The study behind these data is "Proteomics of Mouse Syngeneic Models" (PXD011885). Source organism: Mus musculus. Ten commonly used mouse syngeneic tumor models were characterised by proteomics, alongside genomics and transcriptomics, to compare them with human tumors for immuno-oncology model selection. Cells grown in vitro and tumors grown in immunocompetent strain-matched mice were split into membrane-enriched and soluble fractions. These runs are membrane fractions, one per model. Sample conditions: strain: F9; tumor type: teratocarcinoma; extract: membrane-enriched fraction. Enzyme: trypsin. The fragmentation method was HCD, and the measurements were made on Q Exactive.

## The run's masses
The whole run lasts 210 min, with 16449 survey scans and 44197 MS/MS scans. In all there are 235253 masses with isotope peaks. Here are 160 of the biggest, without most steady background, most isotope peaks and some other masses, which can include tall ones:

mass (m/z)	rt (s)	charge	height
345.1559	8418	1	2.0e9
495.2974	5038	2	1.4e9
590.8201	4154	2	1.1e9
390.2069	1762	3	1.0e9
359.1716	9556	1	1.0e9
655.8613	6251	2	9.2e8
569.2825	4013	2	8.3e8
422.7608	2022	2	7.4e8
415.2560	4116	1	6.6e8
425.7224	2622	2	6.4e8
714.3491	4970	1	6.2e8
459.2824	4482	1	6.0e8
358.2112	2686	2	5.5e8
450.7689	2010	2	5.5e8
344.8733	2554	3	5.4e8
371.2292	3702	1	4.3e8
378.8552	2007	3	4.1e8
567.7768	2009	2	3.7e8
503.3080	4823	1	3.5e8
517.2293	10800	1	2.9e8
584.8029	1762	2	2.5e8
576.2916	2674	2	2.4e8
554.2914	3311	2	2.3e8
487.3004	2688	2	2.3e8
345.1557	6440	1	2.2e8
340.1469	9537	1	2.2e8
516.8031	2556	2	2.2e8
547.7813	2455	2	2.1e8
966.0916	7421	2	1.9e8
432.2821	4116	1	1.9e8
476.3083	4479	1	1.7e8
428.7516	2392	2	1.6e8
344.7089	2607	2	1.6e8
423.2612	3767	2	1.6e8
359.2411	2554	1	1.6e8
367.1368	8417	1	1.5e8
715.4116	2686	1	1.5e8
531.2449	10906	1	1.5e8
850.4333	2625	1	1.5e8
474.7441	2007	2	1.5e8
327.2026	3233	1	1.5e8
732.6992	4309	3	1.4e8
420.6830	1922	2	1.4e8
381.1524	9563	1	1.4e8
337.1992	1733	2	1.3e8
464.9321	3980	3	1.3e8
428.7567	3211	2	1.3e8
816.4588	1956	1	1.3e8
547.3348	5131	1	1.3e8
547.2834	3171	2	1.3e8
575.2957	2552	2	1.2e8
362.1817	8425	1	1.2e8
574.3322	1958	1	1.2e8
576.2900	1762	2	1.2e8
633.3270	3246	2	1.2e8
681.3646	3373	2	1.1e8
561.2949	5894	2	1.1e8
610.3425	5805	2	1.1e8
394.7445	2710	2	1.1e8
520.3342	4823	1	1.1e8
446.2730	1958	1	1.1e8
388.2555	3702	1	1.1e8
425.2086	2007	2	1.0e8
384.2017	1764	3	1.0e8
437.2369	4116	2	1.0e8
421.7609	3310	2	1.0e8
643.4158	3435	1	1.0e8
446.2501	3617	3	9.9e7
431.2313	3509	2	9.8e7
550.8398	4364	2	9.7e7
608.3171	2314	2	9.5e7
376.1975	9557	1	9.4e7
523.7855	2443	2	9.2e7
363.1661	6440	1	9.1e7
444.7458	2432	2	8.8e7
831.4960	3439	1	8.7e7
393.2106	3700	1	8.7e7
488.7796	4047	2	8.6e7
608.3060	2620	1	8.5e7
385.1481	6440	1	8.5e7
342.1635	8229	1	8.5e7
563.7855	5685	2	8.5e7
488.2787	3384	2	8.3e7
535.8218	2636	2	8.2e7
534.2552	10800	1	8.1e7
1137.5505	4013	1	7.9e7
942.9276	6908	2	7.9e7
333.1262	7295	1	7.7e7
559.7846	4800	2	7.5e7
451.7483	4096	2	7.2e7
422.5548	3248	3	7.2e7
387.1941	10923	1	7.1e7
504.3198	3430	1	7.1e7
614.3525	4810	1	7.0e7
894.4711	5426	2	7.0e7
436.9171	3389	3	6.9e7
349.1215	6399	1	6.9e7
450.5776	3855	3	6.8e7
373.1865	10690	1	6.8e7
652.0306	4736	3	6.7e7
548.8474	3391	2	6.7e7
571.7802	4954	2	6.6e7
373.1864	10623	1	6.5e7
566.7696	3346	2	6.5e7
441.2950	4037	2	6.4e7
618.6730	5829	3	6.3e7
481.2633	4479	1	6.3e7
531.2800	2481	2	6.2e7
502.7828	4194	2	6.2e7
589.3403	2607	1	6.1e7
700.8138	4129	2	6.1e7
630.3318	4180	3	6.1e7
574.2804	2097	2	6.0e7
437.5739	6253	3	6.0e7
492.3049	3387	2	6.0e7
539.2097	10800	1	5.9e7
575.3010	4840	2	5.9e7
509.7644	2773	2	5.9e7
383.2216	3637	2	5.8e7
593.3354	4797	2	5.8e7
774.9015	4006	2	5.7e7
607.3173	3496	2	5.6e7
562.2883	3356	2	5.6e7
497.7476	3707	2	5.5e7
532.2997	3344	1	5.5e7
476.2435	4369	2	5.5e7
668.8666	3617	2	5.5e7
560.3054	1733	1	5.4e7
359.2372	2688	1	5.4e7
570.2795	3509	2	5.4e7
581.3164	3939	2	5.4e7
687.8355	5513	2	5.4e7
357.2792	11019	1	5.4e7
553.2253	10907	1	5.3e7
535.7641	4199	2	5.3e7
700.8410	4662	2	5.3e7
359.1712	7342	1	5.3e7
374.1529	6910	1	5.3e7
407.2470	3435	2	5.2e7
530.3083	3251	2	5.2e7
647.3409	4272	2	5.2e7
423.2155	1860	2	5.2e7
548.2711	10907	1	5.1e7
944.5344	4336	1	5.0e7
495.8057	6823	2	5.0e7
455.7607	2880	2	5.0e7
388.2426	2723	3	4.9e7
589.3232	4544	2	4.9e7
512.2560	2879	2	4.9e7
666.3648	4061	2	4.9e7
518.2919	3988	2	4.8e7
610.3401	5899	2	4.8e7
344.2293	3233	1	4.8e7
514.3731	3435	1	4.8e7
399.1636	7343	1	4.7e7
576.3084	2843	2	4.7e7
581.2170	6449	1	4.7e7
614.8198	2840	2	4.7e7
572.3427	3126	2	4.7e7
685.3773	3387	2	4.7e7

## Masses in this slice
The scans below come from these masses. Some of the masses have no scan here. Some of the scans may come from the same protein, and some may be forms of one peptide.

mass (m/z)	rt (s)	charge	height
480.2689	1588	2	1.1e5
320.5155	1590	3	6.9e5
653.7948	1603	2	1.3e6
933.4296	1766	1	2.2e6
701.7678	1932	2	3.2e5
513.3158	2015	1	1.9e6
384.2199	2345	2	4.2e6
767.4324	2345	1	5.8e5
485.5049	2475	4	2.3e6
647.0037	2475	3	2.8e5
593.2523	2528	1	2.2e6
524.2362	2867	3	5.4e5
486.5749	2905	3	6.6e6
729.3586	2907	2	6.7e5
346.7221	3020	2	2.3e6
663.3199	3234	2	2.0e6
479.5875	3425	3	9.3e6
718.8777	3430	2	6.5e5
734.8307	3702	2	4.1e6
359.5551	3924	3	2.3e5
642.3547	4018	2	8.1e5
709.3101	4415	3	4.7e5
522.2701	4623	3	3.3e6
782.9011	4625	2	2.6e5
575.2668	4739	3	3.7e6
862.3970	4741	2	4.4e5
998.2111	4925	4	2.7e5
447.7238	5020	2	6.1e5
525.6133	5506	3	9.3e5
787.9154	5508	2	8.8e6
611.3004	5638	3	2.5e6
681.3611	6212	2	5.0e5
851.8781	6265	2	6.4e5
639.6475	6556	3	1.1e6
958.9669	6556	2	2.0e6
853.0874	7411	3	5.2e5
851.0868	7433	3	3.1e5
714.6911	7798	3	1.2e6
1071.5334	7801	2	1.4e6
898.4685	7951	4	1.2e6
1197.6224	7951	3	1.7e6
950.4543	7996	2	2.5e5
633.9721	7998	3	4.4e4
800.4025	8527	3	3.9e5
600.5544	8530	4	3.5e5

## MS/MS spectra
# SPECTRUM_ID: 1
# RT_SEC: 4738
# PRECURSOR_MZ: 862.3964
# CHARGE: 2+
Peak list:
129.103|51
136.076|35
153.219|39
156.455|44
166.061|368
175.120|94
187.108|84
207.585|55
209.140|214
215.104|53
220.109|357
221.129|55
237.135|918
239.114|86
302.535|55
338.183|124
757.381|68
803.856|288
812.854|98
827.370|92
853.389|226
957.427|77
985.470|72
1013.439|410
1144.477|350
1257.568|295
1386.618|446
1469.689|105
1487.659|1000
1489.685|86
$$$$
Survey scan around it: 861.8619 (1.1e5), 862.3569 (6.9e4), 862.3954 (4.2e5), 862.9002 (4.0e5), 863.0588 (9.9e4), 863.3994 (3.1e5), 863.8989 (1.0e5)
Fragment annotation: imm(Y) (136.076) | y(1) (175.120) | a(2) (209.140) | b(2) (237.135) | int(HT) (239.114) | b(3) (338.183) | y(12)-H2O^2 (803.856) | y(12)^2 (812.854) | y(5) (827.370) | precursor-H2O^2 (853.389) | y(7) (1013.439) | y(8) (1144.477) | y(9) (1257.568) | b(11) (1386.618) | y(11) (1487.659)
Ranked matches: {"VHTELMGEYYYYR": "99%"}

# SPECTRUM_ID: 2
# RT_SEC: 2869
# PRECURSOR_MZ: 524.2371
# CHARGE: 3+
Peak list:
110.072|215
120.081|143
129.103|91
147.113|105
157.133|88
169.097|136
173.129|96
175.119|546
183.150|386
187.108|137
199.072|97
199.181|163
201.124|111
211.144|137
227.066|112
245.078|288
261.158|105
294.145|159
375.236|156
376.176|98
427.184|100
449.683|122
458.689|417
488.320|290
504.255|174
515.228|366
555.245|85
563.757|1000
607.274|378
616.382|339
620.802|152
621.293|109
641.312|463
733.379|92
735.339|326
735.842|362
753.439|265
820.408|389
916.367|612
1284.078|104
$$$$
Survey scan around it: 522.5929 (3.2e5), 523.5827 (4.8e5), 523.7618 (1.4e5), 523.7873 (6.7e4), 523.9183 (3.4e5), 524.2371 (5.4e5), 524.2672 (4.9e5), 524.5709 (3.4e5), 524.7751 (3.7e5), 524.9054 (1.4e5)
Fragment annotation: imm(H) (110.072) | int(LS-CO) (173.129) | y(1) (175.119) | int(PI-CO) (183.150) | int(LS) (201.124) | int(PI) (211.144) | b(2)-H2O (227.066) | b(2) (245.078) | b(4)-H2O (427.184) | y(7)-H2O^2 (449.683) | y(7)^2 (458.689) | y(4) (504.255) | y(8)^2 (515.228) | y(9)-NH3^2 (555.245) | y(9)^2 (563.757) | y(10)^2 (607.274) | y(5) (641.312) | y(7) (916.367)
Ranked matches: {"EDLSPIC[Carbamidomethyl]DHSQNR": "99%"}
Probable co-eluting peptide: VDNDENEHQLSLR, 3+, precursor 523.58. Ions: y(3) (375.236) | y(4) (488.320) | y(5) (616.382) | y(6) (753.439)

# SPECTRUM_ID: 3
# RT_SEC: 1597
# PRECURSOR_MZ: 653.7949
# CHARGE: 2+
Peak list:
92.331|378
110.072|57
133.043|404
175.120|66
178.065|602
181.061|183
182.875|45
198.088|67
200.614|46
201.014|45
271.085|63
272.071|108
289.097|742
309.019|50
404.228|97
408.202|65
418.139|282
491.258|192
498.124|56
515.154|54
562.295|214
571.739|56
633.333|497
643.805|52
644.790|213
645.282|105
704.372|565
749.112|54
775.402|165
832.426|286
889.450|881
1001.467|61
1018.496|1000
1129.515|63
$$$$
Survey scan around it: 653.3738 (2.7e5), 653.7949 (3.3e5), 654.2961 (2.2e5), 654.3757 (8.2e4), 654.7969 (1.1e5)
Fragment annotation: a(1) (133.043) | y(1) (175.120) | b(2)-H2O (271.085) | b(2)-NH3 (272.071) | b(2) (289.097) | y(3) (404.228) | y(9)-NH3^2 (408.202) | b(3) (418.139) | y(4) (491.258) | b(5)-NH3 (515.154) | y(5) (562.295) | y(6) (633.333) | precursor-H2O^2 (644.790) | precursor-NH3^2 (645.282) | y(7) (704.372) | y(8) (775.402) | y(9) (832.426) | y(10) (889.450) | y(11)-NH3 (1001.467) | y(11) (1018.496) | y(12)-NH3 (1129.515)
Ranked matches: {"C[Carbamidomethyl]QEGGAAAASTQR": "99%"}

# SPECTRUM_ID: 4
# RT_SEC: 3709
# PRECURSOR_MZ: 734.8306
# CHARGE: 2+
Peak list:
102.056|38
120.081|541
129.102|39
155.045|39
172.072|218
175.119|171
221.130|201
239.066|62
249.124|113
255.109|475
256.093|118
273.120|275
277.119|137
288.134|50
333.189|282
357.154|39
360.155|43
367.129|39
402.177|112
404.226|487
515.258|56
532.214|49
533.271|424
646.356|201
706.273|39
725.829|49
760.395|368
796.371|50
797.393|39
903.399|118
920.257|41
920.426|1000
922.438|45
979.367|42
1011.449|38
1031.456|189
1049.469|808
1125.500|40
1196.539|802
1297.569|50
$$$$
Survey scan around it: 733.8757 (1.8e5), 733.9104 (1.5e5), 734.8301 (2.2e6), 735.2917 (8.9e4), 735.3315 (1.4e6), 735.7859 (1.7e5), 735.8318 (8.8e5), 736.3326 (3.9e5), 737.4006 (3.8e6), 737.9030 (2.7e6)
Fragment annotation: imm(E) (102.056) | imm(F) (120.081) | b(2)-NH3 (155.045) | b(2) (172.072) | y(1) (175.119) | int(TF-CO) (221.130) | int(TF) (249.124) | b(3)-H2O (255.109) | b(3)-NH3 (256.093) | b(3) (273.120) | int(FE) (277.119) | y(3) (333.189) | b(4)-H2O (402.177) | y(4) (404.226) | y(5)-H2O (515.258) | y(5) (533.271) | y(6) (646.356) | precursor-H2O^2 (725.829) | y(7) (760.395) | y(8)-NH3 (903.399) | y(8) (920.426) | y(9)-H2O (1031.456) | y(9) (1049.469) | y(10) (1196.539)
Ranked matches: {"NGTFEC[Carbamidomethyl]NLEAGTR": "99%"}

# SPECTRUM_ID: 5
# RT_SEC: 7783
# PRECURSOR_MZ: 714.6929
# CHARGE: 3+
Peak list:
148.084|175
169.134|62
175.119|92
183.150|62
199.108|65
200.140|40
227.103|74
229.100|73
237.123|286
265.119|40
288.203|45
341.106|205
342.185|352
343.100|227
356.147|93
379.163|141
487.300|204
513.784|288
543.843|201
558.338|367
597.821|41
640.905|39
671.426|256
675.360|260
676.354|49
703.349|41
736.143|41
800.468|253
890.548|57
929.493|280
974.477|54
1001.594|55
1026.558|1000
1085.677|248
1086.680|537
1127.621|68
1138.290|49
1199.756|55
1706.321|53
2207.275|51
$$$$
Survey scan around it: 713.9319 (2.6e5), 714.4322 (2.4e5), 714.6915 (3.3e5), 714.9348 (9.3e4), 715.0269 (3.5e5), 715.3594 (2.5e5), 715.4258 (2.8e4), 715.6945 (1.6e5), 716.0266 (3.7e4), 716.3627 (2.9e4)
Fragment annotation: y(1) (175.119) | int(TP) (199.108) | int(PE) (227.103) | a(2) (237.123) | b(2) (265.119) | y(2) (288.203) | int(PEE) (356.147) | b(3) (379.163) | y(4) (487.300) | y(9)^2 (513.784) | y(5) (558.338) | y(6) (671.426) | y(7) (800.468) | y(9) (1026.558) | y(10) (1127.621)
Ranked matches: {"TYNISAMSFTPEELAQALR": "99%"}

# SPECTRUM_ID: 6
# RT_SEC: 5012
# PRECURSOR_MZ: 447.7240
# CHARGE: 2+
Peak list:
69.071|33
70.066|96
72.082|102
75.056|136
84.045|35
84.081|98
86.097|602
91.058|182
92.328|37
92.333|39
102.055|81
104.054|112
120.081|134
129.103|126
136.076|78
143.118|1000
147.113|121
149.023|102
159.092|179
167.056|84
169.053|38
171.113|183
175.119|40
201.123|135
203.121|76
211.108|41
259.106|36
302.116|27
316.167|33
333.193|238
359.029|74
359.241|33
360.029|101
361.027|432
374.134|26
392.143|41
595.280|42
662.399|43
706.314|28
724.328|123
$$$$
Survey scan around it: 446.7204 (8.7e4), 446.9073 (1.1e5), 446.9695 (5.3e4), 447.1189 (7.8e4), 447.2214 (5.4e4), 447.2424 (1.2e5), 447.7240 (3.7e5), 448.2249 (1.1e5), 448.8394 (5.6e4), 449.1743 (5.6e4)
Fragment annotation: imm(E-H2O) (84.045) | imm(K-NH3) (84.081) | imm(L/I) (86.097) | imm(E) (102.055) | imm(F) (120.081) | y(1)-H2O (129.103) | a(2) (143.118) | y(1) (147.113) | imm(W) (159.092) | b(2) (171.113) | int(DW) (302.116) | y(2)-NH3 (316.167) | y(2) (333.193) | int(EFD-H2O) (374.134) | int(EFD) (392.143) | y(4) (595.280) | y(5)-H2O (706.314) | y(5) (724.328)
Ranked matches: {"GIEFDWK": "95%"}

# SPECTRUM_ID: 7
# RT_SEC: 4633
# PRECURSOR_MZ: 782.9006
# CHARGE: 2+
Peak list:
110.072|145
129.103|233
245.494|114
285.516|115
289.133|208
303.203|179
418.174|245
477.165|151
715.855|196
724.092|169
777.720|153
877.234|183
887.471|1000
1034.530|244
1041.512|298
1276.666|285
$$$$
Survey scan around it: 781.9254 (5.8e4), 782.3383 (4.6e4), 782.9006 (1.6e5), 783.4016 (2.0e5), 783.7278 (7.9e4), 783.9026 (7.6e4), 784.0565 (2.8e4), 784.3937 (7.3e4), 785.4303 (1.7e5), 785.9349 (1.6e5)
Fragment annotation: y(1)-H2O (129.103) | b(2) (289.133) | y(3) (303.203) | b(3) (418.174) | y(8) (887.471) | y(9) (1034.530) | y(11) (1276.666)
Ranked matches: {"C[Carbamidomethyl]KELFPVQMEGVK": "90%"}

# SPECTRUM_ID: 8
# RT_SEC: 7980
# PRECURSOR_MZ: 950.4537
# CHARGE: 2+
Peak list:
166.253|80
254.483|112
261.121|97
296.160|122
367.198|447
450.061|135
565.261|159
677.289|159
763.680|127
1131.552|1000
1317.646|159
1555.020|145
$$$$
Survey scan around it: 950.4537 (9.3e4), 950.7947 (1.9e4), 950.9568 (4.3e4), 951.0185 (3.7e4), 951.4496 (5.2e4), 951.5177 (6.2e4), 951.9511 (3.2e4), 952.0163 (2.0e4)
Fragment annotation: b(3) (296.160) | b(4) (367.198) | b(6)-H2O (565.261) | y(6) (677.289) | y(10) (1131.552) | y(11) (1317.646)
Ranked matches: {"[Gln->pyro-Glu]-QAIAESWPMILDDSNAR": "90%"}

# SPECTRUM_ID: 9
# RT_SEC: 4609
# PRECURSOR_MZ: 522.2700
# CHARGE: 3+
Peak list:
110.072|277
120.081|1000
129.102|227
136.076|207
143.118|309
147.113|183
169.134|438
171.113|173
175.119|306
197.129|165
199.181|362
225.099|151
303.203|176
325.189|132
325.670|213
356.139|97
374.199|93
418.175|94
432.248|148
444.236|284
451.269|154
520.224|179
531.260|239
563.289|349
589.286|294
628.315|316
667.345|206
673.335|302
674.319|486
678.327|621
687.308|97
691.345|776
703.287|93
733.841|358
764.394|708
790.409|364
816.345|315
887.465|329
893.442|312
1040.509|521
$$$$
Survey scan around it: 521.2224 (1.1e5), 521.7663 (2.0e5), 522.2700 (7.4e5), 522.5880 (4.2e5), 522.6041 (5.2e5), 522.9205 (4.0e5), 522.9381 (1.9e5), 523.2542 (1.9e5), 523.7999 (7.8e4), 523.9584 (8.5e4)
The same neutral mass as scan 7, at another charge and at about the same time. Shared peaks include that scan's b(3), y(3) and y(8).
Fragment annotation: imm(F) (120.081) | y(1)-H2O (129.102) | y(1) (147.113) | int(PV-CO) (169.134) | int(PV) (197.129) | y(3) (303.203) | int(PVQ) (325.189) | b(3) (418.175) | y(4) (432.248) | y(8)^2 (444.236) | b(4) (531.260) | y(5) (563.289) | y(6)-H2O (673.335) | y(6)-NH3 (674.319) | b(5) (678.327) | y(6) (691.345) | y(7) (790.409) | y(8) (887.465)
Ranked matches: {"C[Carbamidomethyl]KELFPVQMEGVK": "99%"}

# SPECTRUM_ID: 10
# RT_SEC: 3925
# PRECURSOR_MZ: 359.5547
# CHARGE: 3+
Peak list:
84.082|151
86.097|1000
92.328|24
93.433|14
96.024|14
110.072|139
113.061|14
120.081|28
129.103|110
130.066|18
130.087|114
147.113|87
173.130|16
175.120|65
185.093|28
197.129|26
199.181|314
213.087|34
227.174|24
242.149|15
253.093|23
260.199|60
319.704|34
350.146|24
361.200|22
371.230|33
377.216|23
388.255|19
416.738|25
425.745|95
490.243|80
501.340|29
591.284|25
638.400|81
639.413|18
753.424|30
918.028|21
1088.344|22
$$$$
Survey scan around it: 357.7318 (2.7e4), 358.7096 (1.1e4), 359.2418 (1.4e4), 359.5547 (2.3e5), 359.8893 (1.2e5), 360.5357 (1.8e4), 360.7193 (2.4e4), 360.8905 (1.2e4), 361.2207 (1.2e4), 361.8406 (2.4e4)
Fragment annotation: imm(K-NH3) (84.082) | imm(L/I) (86.097) | imm(H) (110.072) | y(1)-H2O (129.103) | y(1)-NH3 (130.087) | y(1) (147.113) | int(PD-CO) (185.093) | a(2) (199.181) | int(PD) (213.087) | b(2) (227.174) | int(LQ) (242.149) | int(DH) (253.093) | y(2) (260.199) | y(5)^2 (319.704) | int(PDH) (350.146) | y(3)-NH3 (371.230) | y(6)^2 (377.216) | y(3) (388.255) | y(7)-H2O^2 (416.738) | y(7)^2 (425.745) | y(4) (501.340) | y(5) (638.400) | y(6) (753.424)
Ranked matches: {"LLPDHLQLK": "99%"}

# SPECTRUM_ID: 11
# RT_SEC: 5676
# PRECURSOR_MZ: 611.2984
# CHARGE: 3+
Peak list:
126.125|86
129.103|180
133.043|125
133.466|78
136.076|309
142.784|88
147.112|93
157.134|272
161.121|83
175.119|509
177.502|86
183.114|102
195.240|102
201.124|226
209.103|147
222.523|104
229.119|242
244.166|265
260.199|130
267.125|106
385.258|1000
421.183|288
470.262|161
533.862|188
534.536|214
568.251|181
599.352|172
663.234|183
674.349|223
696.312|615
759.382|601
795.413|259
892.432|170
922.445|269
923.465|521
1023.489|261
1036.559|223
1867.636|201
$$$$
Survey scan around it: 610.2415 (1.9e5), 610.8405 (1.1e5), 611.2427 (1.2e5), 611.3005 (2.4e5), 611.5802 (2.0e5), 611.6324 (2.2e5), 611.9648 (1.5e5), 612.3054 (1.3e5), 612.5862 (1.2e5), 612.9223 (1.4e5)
Fragment annotation: imm(C(cam)) (133.043) | imm(Y) (136.076) | y(1) (175.119) | b(2) (209.103) | y(3) (385.258) | b(4) (421.183) | b(5) (568.251) | y(5) (599.352) | b(6) (696.312) | y(6) (759.382) | b(8)-H2O (892.432) | y(7) (922.445) | y(8) (1023.489)
Ranked matches: {"HAPDFQITYC[Carbamidomethyl]VDPLR": "99%"}

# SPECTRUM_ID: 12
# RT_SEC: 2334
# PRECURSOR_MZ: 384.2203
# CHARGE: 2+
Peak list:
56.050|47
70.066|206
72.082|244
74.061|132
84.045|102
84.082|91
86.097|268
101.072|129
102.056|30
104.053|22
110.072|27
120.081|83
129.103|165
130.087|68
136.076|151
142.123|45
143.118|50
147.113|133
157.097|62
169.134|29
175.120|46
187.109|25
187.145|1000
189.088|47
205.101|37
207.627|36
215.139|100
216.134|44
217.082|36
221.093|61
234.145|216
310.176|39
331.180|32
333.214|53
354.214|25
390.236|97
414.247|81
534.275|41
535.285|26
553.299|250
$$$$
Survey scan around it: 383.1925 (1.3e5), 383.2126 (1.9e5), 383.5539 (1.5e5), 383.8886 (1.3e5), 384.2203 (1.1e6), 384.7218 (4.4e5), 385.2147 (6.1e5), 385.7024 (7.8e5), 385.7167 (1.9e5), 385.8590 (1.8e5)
Fragment annotation: imm(V) (72.082) | a(1) (74.061) | imm(K-NH3) (84.082) | imm(L/I) (86.097) | y(1)-H2O (129.103) | y(1)-NH3 (130.087) | imm(Y) (136.076) | y(1) (147.113) | int(GV) (157.097) | y(4)-NH3^2 (187.109) | a(2) (187.145) | b(2) (215.139) | y(2)-H2O (216.134) | int(YG) (221.093) | y(2) (234.145) | y(3) (333.214) | y(4) (390.236) | y(5)-H2O (535.285) | y(5) (553.299)
Ranked matches: {"TIYGVSK": "99%"}

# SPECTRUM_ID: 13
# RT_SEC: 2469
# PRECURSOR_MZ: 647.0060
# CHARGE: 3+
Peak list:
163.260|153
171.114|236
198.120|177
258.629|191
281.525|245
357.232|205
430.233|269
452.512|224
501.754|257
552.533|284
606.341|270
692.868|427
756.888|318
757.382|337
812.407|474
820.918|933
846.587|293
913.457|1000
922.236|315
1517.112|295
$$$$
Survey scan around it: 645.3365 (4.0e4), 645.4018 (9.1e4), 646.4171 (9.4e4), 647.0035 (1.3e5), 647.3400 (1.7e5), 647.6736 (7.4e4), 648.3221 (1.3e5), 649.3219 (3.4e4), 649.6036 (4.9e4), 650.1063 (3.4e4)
Fragment annotation: b(2) (171.114) | y(4) (430.233) | y(11)^2 (606.341) | y(14)^2 (756.888) | y(15)-NH3^2 (812.407) | y(15)^2 (820.918) | y(17)^2 (913.457)
Ranked matches: {"IGQQEGDAISERPKPGEK": "90%"}

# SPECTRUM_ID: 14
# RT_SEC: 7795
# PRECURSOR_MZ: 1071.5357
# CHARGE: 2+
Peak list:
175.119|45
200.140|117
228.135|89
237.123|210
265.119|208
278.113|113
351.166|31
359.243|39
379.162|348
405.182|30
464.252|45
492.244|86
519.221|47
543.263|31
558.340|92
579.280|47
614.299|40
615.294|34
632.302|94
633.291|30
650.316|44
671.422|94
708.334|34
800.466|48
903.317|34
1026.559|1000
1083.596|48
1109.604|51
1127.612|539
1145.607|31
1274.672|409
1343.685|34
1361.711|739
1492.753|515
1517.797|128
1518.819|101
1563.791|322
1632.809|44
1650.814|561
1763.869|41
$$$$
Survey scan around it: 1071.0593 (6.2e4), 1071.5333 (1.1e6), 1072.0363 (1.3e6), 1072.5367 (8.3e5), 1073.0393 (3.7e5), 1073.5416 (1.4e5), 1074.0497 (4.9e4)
The same neutral mass as scan 5, at another charge and at about the same time. Recurring here: scan 5's b(2), b(3), y(1), y(5), y(6), y(7), y(9) and y(10).
Fragment annotation: y(1) (175.119) | int(NI-CO) (200.140) | int(NI) (228.135) | a(2) (237.123) | b(2) (265.119) | int(YN) (278.113) | a(3) (351.166) | y(3) (359.243) | b(3) (379.162) | a(4) (464.252) | b(4) (492.244) | y(5) (558.340) | b(5) (579.280) | b(6)-H2O (632.302) | b(6)-NH3 (633.291) | b(6) (650.316) | y(6) (671.422) | y(7) (800.466) | y(9) (1026.559) | y(10)-H2O (1109.604) | y(10) (1127.612) | y(11) (1274.672) | y(12)-H2O (1343.685) | y(12) (1361.711) | y(13) (1492.753) | y(14) (1563.791) | y(15)-H2O (1632.809) | y(15) (1650.814)
Ranked matches: {"TYNISAMSFTPEELAQALR": "99%"}

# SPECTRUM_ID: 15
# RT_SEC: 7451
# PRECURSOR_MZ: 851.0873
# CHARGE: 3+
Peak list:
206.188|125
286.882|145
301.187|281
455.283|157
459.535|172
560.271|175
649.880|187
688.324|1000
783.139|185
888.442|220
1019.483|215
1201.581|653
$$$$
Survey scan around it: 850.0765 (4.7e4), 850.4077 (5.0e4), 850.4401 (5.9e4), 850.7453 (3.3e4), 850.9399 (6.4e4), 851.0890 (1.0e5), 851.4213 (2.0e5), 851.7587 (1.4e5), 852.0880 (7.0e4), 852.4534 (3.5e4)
Fragment annotation: y(3) (301.187) | y(6) (560.271) | y(8) (688.324) | y(10) (888.442) | y(13) (1201.581)
Ranked matches: {"IGMPC[Carbamidomethyl]LTLYLTSPSESLGAGSDGPK": "60%", "none of these": "40%"}

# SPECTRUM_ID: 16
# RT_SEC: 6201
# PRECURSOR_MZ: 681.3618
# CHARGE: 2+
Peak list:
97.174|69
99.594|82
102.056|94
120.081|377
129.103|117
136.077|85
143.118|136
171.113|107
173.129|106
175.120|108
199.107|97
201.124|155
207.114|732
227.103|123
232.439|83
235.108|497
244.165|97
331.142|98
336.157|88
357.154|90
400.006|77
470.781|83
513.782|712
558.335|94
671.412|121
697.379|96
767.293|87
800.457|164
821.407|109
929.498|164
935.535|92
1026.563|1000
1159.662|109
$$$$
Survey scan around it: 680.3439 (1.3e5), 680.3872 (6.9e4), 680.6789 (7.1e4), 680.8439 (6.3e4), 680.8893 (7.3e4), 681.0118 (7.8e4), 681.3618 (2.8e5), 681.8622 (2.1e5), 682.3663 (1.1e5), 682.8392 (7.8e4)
Compared with scan 14, this peptide measures about 780.35 Da lighter. The peaks in common include scan 14's y(1), y(5), y(6), y(7) and y(9).
Fragment annotation: imm(E) (102.056) | imm(F) (120.081) | int(TP-CO) (171.113) | y(1) (175.120) | int(TP) (199.107) | a(2) (207.114) | int(PE) (227.103) | b(2) (235.108) | b(3) (336.157) | y(9)^2 (513.782) | y(5) (558.335) | y(6) (671.412) | y(7) (800.457) | y(8) (929.498) | y(9) (1026.563)
Ranked matches: {"SFTPEELAQALR": "99%"}

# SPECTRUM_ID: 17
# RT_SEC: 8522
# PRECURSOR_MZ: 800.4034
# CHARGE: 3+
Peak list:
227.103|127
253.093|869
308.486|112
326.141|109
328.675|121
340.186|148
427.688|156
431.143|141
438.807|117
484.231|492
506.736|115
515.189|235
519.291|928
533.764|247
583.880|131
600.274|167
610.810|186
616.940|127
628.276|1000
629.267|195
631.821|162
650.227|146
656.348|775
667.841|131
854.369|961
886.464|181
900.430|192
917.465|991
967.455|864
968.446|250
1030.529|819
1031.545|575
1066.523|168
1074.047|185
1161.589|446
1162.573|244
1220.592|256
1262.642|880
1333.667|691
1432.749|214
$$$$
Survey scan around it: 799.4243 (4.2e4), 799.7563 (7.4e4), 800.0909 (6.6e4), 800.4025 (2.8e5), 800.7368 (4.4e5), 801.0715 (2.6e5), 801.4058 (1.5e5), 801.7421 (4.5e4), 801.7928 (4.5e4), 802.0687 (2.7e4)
Fragment annotation: int(PE) (227.103) | b(2) (253.093) | y(6)^2 (328.675) | int(LPE) (340.186) | b(7)^2 (427.688) | b(8)^2 (484.231) | b(4) (515.189) | y(5) (519.291) | b(9)^2 (533.764) | b(11)-H2O^2 (610.810) | b(5) (628.276) | y(11)^2 (631.821) | y(6) (656.348) | b(7) (854.369) | y(16)^2 (886.464) | y(8)-NH3 (900.430) | y(8) (917.465) | b(8) (967.455) | b(9) (1066.523) | y(19)^2 (1074.047) | y(10) (1161.589) | b(11)-H2O (1220.592) | y(11) (1262.642) | y(12) (1333.667) | y(13) (1432.749)
Ranked matches: {"HDFDLPELVATMLNFHGVSTR": "99%"}

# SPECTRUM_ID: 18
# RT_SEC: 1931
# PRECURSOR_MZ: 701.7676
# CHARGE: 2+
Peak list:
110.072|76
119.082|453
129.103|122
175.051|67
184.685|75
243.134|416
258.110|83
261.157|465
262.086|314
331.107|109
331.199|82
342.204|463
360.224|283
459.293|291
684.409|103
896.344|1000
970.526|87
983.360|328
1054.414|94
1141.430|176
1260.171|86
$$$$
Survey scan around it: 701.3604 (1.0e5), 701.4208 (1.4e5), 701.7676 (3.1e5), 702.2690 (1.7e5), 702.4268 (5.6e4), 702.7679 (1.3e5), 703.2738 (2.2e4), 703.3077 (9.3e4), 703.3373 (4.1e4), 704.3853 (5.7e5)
Fragment annotation: y(1)-H2O (129.103) | b(2) (262.086) | b(3)-H2O (331.107) | y(8) (896.344) | y(10) (1054.414)
Ranked matches: {"TC[Carbamidomethyl]SASPGC[Carbamidomethyl]C[Carbamidomethyl]GSMK": "90%"}

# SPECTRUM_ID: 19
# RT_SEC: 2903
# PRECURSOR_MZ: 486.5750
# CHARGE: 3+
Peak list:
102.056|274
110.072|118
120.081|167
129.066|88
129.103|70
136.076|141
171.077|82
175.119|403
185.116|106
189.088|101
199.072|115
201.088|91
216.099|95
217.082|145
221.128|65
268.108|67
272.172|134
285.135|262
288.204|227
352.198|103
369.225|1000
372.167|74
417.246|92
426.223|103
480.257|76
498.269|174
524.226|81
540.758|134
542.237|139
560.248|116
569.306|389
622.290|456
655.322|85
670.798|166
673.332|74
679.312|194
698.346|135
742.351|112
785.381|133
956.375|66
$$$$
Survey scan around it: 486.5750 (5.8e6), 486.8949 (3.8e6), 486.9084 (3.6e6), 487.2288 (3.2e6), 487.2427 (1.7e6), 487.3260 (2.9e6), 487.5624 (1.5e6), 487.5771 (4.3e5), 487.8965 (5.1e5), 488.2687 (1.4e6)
Fragment annotation: imm(E) (102.056) | imm(H) (110.072) | imm(F) (120.081) | int(ST-H2O) (171.077) | y(1) (175.119) | y(3)^2 (185.116) | int(ST) (189.088) | int(SE-H2O) (199.072) | int(EA) (201.088) | int(SE) (217.082) | y(2) (272.172) | b(2) (285.135) | y(3)-NH3 (352.198) | y(3) (369.225) | b(3) (372.167) | y(4)-H2O (480.257) | y(4) (498.269) | b(5)-H2O (542.237) | b(5) (560.248) | y(5) (569.306) | b(6)-H2O (655.322) | b(6) (673.332) | y(6) (698.346) | b(7)-H2O (742.351) | y(7) (785.381)
Ranked matches: {"FHSTSISEAEPPR": "99%"}

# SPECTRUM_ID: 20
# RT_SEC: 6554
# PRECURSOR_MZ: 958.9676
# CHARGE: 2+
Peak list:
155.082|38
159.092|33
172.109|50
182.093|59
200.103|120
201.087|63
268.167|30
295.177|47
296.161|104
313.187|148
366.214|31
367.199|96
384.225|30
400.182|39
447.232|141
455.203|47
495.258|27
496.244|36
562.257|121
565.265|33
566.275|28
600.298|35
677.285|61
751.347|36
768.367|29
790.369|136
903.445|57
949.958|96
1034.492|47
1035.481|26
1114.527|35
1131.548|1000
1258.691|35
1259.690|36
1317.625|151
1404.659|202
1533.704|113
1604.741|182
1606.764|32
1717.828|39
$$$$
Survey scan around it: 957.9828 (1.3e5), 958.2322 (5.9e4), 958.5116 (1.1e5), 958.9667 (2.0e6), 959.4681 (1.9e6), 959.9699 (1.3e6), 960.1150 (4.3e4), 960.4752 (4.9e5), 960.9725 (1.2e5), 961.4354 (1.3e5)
Compared with scan 8, this peptide measures about 17.03 Da heavier. Shared peaks include that scan's y(6), y(10) and y(11). Shifted by that mass: scan 8's b(3) to 313.187, b(4) to 384.225.
Fragment annotation: imm(W) (159.092) | a(2) (172.109) | b(2)-H2O (182.093) | b(2) (200.103) | int(AE) (201.087) | b(3)-H2O (295.177) | b(3)-NH3 (296.161) | b(3) (313.187) | b(4)-H2O (366.214) | b(4)-NH3 (367.199) | b(4) (384.225) | y(4) (447.232) | b(5)-H2O (495.258) | b(5)-NH3 (496.244) | y(5) (562.257) | y(10)^2 (566.275) | b(6) (600.298) | y(6) (677.285) | b(7)-H2O (768.367) | y(7) (790.369) | y(8) (903.445) | precursor-H2O^2 (949.958) | y(9) (1034.492) | y(10)-NH3 (1114.527) | y(10) (1131.548) | y(11) (1317.625) | y(12) (1404.659) | y(13) (1533.704) | y(14) (1604.741) | y(15) (1717.828)
Ranked matches: {"QAIAESWPMILDDSNAR": "99%"}

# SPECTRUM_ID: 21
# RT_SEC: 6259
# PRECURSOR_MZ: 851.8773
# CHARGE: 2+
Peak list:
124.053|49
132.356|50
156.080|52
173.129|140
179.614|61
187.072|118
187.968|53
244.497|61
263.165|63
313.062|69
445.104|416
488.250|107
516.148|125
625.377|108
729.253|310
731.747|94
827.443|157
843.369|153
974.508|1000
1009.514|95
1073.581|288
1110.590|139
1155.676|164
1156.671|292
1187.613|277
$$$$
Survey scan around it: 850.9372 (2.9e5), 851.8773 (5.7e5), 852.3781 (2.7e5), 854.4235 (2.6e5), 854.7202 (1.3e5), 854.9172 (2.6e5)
Fragment annotation: int(GE) (187.072) | b(4) (445.104) | b(5) (516.148) | y(5) (625.377) | b(7) (729.253) | y(7) (827.443) | precursor-NH3^2 (843.369) | y(8) (974.508) | y(9) (1073.581) | y(10) (1187.613)
Ranked matches: {"C[Pyro-carbamidomethyl]DGEANVFSDLHSLR": "35%", "none of these": "65%"}

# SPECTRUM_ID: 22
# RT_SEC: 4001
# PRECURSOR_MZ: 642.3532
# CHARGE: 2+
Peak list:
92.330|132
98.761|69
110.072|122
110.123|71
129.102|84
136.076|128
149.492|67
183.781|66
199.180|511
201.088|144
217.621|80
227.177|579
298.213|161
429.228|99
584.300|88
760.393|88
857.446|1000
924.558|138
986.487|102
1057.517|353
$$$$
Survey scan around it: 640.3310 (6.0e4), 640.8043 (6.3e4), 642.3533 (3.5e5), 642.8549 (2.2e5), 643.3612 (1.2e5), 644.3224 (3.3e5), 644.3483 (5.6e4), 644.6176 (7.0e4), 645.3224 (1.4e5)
Fragment annotation: a(2) (199.180) | int(AE) (201.088) | b(2) (227.177) | b(3) (298.213) | y(9)^2 (429.228) | y(8) (760.393) | y(9) (857.446) | y(10) (986.487) | y(11) (1057.517)
Ranked matches: {"LLAEPAGSLAGER": "90%"}

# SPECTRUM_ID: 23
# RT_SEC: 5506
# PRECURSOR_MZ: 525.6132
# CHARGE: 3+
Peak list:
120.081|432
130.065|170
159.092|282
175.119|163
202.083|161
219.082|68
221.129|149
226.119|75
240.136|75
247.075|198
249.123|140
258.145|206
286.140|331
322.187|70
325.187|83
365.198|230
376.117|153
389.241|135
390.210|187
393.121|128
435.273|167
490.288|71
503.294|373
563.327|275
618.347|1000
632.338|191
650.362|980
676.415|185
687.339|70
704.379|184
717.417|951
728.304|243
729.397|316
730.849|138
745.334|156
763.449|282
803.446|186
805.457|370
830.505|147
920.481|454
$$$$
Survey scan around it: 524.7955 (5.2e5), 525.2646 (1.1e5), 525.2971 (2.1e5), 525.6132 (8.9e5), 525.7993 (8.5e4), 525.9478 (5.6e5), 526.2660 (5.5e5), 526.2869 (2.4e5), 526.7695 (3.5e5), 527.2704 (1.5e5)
Fragment annotation: imm(W) (159.092) | b(3)-H2O (226.119) | y(2)-H2O (258.145) | y(3) (389.241) | y(4) (490.288) | y(6) (618.347) | y(7) (717.417) | b(7)-NH3 (728.304) | b(7) (745.334) | y(8) (830.505)
Ranked matches: {"GSVNSNWIVGATLEK": "90%"}
Probable co-eluting peptide: GDLLFLTNR, 2+, precursor 524.80. Ions: y(1) (175.119) | b(3) (286.140) | y(3) (390.210) | y(4) (503.294) | y(5) (650.362) | y(6) (763.449)

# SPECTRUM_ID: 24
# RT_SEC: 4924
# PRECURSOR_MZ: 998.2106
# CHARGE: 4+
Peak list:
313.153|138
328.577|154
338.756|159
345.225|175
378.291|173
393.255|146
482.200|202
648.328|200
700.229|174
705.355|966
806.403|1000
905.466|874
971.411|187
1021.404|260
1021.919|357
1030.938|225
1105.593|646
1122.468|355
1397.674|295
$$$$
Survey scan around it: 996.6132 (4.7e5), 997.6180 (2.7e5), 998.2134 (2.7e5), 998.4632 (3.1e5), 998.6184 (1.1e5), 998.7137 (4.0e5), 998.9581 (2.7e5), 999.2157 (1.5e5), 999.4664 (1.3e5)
Fragment annotation: int(PSQ) (313.153) | y(3) (345.225) | b(5) (482.200) | y(6) (648.328) | y(7) (705.355) | y(8) (806.403) | y(9) (905.466) | b(21)-H2O^2 (1021.404) | b(21)-NH3^2 (1021.919) | y(11) (1105.593) | b(23)^2 (1122.468)
Ranked matches: {"GSHEALASSTSSNSDHSDSTTPSPSQESLSLVTGSSEGLR": "60%", "none of these": "40%"}

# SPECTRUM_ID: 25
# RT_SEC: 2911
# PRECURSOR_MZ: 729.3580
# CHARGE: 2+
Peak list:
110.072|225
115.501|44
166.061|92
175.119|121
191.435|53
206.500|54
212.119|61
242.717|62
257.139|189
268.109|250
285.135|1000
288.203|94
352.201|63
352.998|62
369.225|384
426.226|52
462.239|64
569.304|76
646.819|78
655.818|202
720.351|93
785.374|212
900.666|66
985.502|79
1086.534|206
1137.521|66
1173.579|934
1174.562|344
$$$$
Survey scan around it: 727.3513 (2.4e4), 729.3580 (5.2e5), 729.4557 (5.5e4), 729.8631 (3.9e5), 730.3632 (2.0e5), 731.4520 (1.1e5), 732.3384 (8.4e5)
The same neutral mass as scan 19, at another charge and at about the same time. Recurring here: that scan's b(2), y(1), y(3), y(5) and y(7).
Fragment annotation: imm(H) (110.072) | y(1) (175.119) | a(2) (257.139) | b(2) (285.135) | y(3)-NH3 (352.201) | y(3) (369.225) | y(5) (569.304) | y(12)-H2O^2 (646.819) | y(12)^2 (655.818) | precursor-H2O^2 (720.351) | y(7) (785.374) | y(9) (985.502) | y(10) (1086.534) | y(11) (1173.579)
Ranked matches: {"FHSTSISEAEPPR": "99%"}

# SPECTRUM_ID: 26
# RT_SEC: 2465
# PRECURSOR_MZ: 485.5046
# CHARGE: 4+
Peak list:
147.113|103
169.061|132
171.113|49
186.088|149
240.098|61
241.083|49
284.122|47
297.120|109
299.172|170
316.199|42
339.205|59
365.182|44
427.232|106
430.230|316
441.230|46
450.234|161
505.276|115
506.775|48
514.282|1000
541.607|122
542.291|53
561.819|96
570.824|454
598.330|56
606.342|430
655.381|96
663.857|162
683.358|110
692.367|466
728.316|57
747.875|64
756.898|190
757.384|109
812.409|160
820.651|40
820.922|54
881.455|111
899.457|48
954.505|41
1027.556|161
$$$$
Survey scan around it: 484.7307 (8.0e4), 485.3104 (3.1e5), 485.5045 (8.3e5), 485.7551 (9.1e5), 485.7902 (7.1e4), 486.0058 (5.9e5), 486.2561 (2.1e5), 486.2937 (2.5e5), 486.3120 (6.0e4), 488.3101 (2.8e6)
Same neutral mass as scan 13, at another charge and at about the same time. The peaks in common include scan 13's b(2), y(4), y(11)^2 and y(15)^2.
Fragment annotation: y(1) (147.113) | b(2) (171.113) | int(GQ) (186.088) | b(3) (299.172) | b(4) (427.232) | y(4) (430.230) | y(9)-H2O^2 (505.276) | y(9)^2 (514.282) | y(10)-H2O^2 (561.819) | y(10)^2 (570.824) | y(11)^2 (606.342) | y(6) (655.381) | y(12)^2 (663.857) | y(13)-H2O^2 (683.358) | y(13)^2 (692.367) | b(7) (728.316) | y(15)-NH3^2 (812.409) | y(15)^2 (820.922) | y(9) (1027.556)
Ranked matches: {"IGQQEGDAISERPKPGEK": "99%"}

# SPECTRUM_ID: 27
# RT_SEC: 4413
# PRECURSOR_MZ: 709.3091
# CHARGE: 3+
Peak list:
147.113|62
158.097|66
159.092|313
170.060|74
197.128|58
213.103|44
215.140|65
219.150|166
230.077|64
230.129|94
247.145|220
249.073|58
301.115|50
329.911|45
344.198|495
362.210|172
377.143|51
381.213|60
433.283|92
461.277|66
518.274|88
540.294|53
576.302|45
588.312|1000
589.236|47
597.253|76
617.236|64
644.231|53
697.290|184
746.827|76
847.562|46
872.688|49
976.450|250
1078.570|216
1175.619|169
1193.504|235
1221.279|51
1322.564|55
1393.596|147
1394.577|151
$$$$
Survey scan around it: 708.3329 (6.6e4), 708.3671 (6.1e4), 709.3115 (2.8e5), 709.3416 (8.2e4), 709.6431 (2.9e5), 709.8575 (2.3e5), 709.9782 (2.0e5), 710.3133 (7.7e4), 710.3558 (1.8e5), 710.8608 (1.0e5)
Fragment annotation: y(1) (147.113) | imm(W) (159.092) | a(2) (230.129) | int(ADN) (301.115) | int(DNF) (377.143) | y(3) (381.213) | y(4) (518.274) | y(11)^2 (597.253) | b(5)-NH3 (617.236) | y(13)^2 (697.290) | y(14)^2 (746.827) | y(9) (976.450) | y(11) (1193.504) | y(12) (1322.564) | y(13) (1393.596)
Ranked matches: {"WADNFVAEGC[Carbamidomethyl]GGSQEHSFK": "90%"}

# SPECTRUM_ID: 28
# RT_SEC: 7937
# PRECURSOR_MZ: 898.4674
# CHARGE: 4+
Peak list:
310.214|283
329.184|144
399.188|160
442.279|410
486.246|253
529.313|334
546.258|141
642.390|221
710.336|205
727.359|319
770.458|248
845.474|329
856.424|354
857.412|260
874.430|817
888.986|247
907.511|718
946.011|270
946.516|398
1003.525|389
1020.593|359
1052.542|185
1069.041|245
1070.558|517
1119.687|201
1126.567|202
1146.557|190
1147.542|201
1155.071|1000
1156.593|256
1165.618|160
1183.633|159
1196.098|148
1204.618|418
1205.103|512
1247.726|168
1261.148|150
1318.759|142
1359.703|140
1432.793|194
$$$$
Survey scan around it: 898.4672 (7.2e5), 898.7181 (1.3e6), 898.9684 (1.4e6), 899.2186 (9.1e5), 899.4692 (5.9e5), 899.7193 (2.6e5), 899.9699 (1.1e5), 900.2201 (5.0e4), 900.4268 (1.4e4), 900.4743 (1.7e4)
Fragment annotation: int(PVL) (310.214) | b(3) (329.184) | int(PTEA) (399.188) | y(4) (442.279) | y(5) (529.313) | int(PTEAF) (546.258) | y(6) (642.390) | b(7)-NH3 (710.336) | b(7) (727.359) | y(7) (770.458) | y(16)^2 (845.474) | b(8)-H2O (856.424) | b(8)-NH3 (857.412) | b(8) (874.430) | y(17)^2 (888.986) | y(8) (907.511) | y(18)^2 (946.011) | y(18)^2 isotope (946.516) | y(19)^2 (1003.525) | y(9) (1020.593) | b(10)-H2O (1052.542) | y(20)^2 (1069.041) | b(10) (1070.558) | y(21)^2 (1126.567) | y(22)-NH3^2 (1146.557) | y(22)^2 (1155.071) | b(11)-H2O (1165.618) | b(11) (1183.633) | y(23)-NH3^2 (1196.098) | y(23)^2 (1204.618) | y(11) (1247.726) | y(24)^2 (1261.148) | y(12) (1318.759) | y(13) (1432.793)
Ranked matches: {"QLSPTEAFPVLVGDMDNSGSLNAQVIHQLSPGLR": "99%"}

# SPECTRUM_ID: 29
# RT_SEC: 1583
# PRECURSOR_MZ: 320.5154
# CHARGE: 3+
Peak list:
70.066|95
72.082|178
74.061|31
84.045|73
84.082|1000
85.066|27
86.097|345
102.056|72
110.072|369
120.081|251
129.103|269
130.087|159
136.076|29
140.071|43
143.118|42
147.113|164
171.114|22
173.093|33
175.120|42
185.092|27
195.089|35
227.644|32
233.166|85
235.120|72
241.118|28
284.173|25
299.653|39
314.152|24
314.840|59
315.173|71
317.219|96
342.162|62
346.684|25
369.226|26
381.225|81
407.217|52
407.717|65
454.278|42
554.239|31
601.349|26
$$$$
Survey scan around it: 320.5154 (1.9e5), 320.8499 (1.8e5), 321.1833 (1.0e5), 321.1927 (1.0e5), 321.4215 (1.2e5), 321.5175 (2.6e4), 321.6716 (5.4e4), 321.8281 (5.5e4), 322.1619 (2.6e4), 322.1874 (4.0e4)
Fragment annotation: y(1)^2 (74.061) | imm(E-H2O) (84.045) | imm(K-NH3) (84.082) | imm(L/I) (86.097) | imm(E) (102.056) | imm(H) (110.072) | imm(F) (120.081) | y(1)-H2O (129.103) | y(1)-NH3 (130.087) | int(GL-CO) (143.118) | y(1) (147.113) | int(GL) (171.114) | int(HG) (195.089) | y(4)^2 (227.644) | b(2)-NH3 (241.118) | precursor-NH3^3 (314.840) | y(3) (317.219) | b(7)^2 (407.217) | y(4) (454.278) | y(5) (601.349)
Ranked matches: {"KETFHGLK": "98%"}

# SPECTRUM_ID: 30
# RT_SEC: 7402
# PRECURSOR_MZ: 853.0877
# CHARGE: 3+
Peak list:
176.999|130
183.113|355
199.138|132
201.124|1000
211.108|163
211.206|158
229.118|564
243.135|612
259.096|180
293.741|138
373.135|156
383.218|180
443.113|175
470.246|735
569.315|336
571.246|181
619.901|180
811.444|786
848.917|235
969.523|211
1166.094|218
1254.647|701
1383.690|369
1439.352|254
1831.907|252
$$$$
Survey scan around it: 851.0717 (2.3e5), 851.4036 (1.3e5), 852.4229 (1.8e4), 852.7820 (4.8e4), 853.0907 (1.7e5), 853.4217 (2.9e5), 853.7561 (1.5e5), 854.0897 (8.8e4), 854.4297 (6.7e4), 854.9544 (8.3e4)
Fragment annotation: a(2) (201.124) | b(2)-H2O (211.108) | b(2) (229.118) | int(IE) (243.135) | int(EEN) (373.135) | y(3) (383.218) | y(4) (470.246) | y(5) (569.315) | y(7) (811.444) | y(15)^2 (848.917) | y(11) (1254.647) | y(12) (1383.690)
Ranked matches: {"EVIEENFAELEDQSLEIVSAHR": "90%"}

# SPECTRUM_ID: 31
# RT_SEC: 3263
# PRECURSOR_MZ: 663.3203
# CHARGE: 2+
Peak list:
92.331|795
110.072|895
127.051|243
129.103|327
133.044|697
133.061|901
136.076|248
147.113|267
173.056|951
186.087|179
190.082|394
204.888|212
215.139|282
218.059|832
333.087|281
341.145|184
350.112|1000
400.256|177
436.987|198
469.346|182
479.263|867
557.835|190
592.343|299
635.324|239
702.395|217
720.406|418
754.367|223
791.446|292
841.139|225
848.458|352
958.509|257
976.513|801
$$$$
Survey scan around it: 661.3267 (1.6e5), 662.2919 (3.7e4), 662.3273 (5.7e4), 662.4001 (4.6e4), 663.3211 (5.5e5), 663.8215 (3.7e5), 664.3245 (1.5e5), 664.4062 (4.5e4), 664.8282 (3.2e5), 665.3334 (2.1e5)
Fragment annotation: none
Ranked matches: unknown

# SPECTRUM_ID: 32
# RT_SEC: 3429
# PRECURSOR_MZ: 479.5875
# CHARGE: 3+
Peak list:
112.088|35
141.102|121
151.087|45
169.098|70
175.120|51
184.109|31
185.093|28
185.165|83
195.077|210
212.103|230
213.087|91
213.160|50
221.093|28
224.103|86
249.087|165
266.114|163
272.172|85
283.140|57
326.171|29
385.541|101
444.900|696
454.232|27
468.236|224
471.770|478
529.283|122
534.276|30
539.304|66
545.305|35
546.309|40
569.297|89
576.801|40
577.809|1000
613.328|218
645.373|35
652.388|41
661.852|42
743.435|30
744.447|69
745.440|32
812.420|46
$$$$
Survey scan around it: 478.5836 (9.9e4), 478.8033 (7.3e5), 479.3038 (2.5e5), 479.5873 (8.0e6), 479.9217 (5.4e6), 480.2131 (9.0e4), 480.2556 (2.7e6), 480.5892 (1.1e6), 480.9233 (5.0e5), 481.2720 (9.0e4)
Fragment annotation: imm(R-NH3) (112.088) | int(PA-CO) (141.102) | int(PA) (169.098) | y(1) (175.120) | a(2) (184.109) | int(PD-CO) (185.093) | b(2)-NH3 (195.077) | b(2) (212.103) | int(PD) (213.087) | b(3)-NH3 (266.114) | y(2) (272.172) | b(3) (283.140) | int(PDL) (326.171) | y(9)^3 (385.541) | y(7)^2 (471.770) | y(8)^2 (529.283) | y(4)-NH3 (539.304) | y(9)-NH3^2 (569.297) | y(9)^2 (577.809) | y(10)^2 (613.328) | y(5)-NH3 (652.388) | y(11)^2 (661.852) | y(6)-NH3 (812.420)
Ranked matches: {"NPAPDLC[Carbamidomethyl]IQRPR": "99%"}

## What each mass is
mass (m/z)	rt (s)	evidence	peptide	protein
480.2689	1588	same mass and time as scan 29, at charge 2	KETFHGLK	L1td1
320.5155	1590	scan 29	KETFHGLK	L1td1
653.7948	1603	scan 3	C[Carbamidomethyl]QEGGAAAASTQR	L1td1
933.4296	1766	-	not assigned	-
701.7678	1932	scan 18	TC[Carbamidomethyl]SASPGC[Carbamidomethyl]C[Carbamidomethyl]GSMK	Itpk1
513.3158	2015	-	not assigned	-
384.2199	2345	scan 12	TIYGVSK	Tdh
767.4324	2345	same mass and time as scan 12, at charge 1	TIYGVSK	Tdh
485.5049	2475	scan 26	IGQQEGDAISERPKPGEK	L1td1
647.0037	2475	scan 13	IGQQEGDAISERPKPGEK	L1td1
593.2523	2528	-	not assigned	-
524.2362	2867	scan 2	EDLSPIC[Carbamidomethyl]DHSQNR	Ptpn2
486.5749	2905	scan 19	FHSTSISEAEPPR	Tdh
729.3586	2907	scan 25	FHSTSISEAEPPR	Tdh
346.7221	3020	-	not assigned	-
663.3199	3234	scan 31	not assigned	-
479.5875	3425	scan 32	NPAPDLC[Carbamidomethyl]IQRPR	Tdh
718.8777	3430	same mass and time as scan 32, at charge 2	NPAPDLC[Carbamidomethyl]IQRPR	Tdh
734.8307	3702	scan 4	NGTFEC[Carbamidomethyl]NLEAGTR	Tdh
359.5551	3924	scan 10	LLPDHLQLK	Herpud2
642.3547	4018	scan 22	LLAEPAGSLAGER	Itpk1
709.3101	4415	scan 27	WADNFVAEGC[Carbamidomethyl]GGSQEHSFK	Slc35f6
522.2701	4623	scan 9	C[Carbamidomethyl]KELFPVQMEGVK	Tomm40
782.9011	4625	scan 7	C[Carbamidomethyl]KELFPVQMEGVK	Tomm40
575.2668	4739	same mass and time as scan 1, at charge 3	VHTELMGEYYYYR	Tdh
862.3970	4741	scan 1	VHTELMGEYYYYR	Tdh
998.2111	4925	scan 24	GSHEALASSTSSNSDHSDSTTPSPSQESLSLVTGSSEGLR (uncertain)	Herpud2, if the peptide is right
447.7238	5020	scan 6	GIEFDWK	Tmem147
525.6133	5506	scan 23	GSVNSNWIVGATLEK	Tomm40
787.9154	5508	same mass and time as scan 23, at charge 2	GSVNSNWIVGATLEK	Tomm40
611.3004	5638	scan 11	HAPDFQITYC[Carbamidomethyl]VDPLR	Tdh
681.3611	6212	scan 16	SFTPEELAQALR	Tdh
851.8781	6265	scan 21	C[Pyro-carbamidomethyl]DGEANVFSDLHSLR (only a guess)	L1td1, if the peptide is right
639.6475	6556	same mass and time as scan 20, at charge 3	QAIAESWPMILDDSNAR	Tdh
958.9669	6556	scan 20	QAIAESWPMILDDSNAR	Tdh
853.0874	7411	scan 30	EVIEENFAELEDQSLEIVSAHR	L1td1
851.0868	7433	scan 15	IGMPC[Carbamidomethyl]LTLYLTSPSESLGAGSDGPK (uncertain)	L1td1, if the peptide is right
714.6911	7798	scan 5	TYNISAMSFTPEELAQALR	Tdh
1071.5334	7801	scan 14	TYNISAMSFTPEELAQALR	Tdh
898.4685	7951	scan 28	QLSPTEAFPVLVGDMDNSGSLNAQVIHQLSPGLR	Tomm40
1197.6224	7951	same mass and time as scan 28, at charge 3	QLSPTEAFPVLVGDMDNSGSLNAQVIHQLSPGLR	Tomm40
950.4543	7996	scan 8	[Gln->pyro-Glu]-QAIAESWPMILDDSNAR	Tdh
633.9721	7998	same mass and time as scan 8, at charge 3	[Gln->pyro-Glu]-QAIAESWPMILDDSNAR	Tdh
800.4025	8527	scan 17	HDFDLPELVATMLNFHGVSTR	Tdh
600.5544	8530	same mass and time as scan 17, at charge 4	HDFDLPELVATMLNFHGVSTR	Tdh

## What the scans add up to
- Scans 1, 4, 5, 8, 11, 12, 14, 16, 17, 19, 20, 25 and 32: 10 peptides of L-threonine 3-dehydrogenase, mitochondrial (Tdh, Q8K3F7). These scans cover residues 45-57, 181-212, 250-262, 290-308, 310-341 and 348-368 of its 373 residues.
- Scans 3, 13, 26, 29 and 30: 4 peptides of LINE-1 type transposase domain-containing protein 1 (L1td1, Q587J6). These scans cover residues 87-104, 424-431, 450-462 and 642-663 of its 782 residues. Scans 15 and 21 may belong here too.
- Scans 7, 9, 23 and 28: 3 peptides of Mitochondrial import receptor subunit TOM40 homolog (Tomm40, Q9QYA2). These scans cover residues 90-102, 140-173 and 316-330 of its 361 residues.
- Scans 18 and 22: 2 peptides of Inositol-tetrakisphosphate 1-kinase (Itpk1, Q8BYN3). These scans cover residues 341-366 of its 419 residues.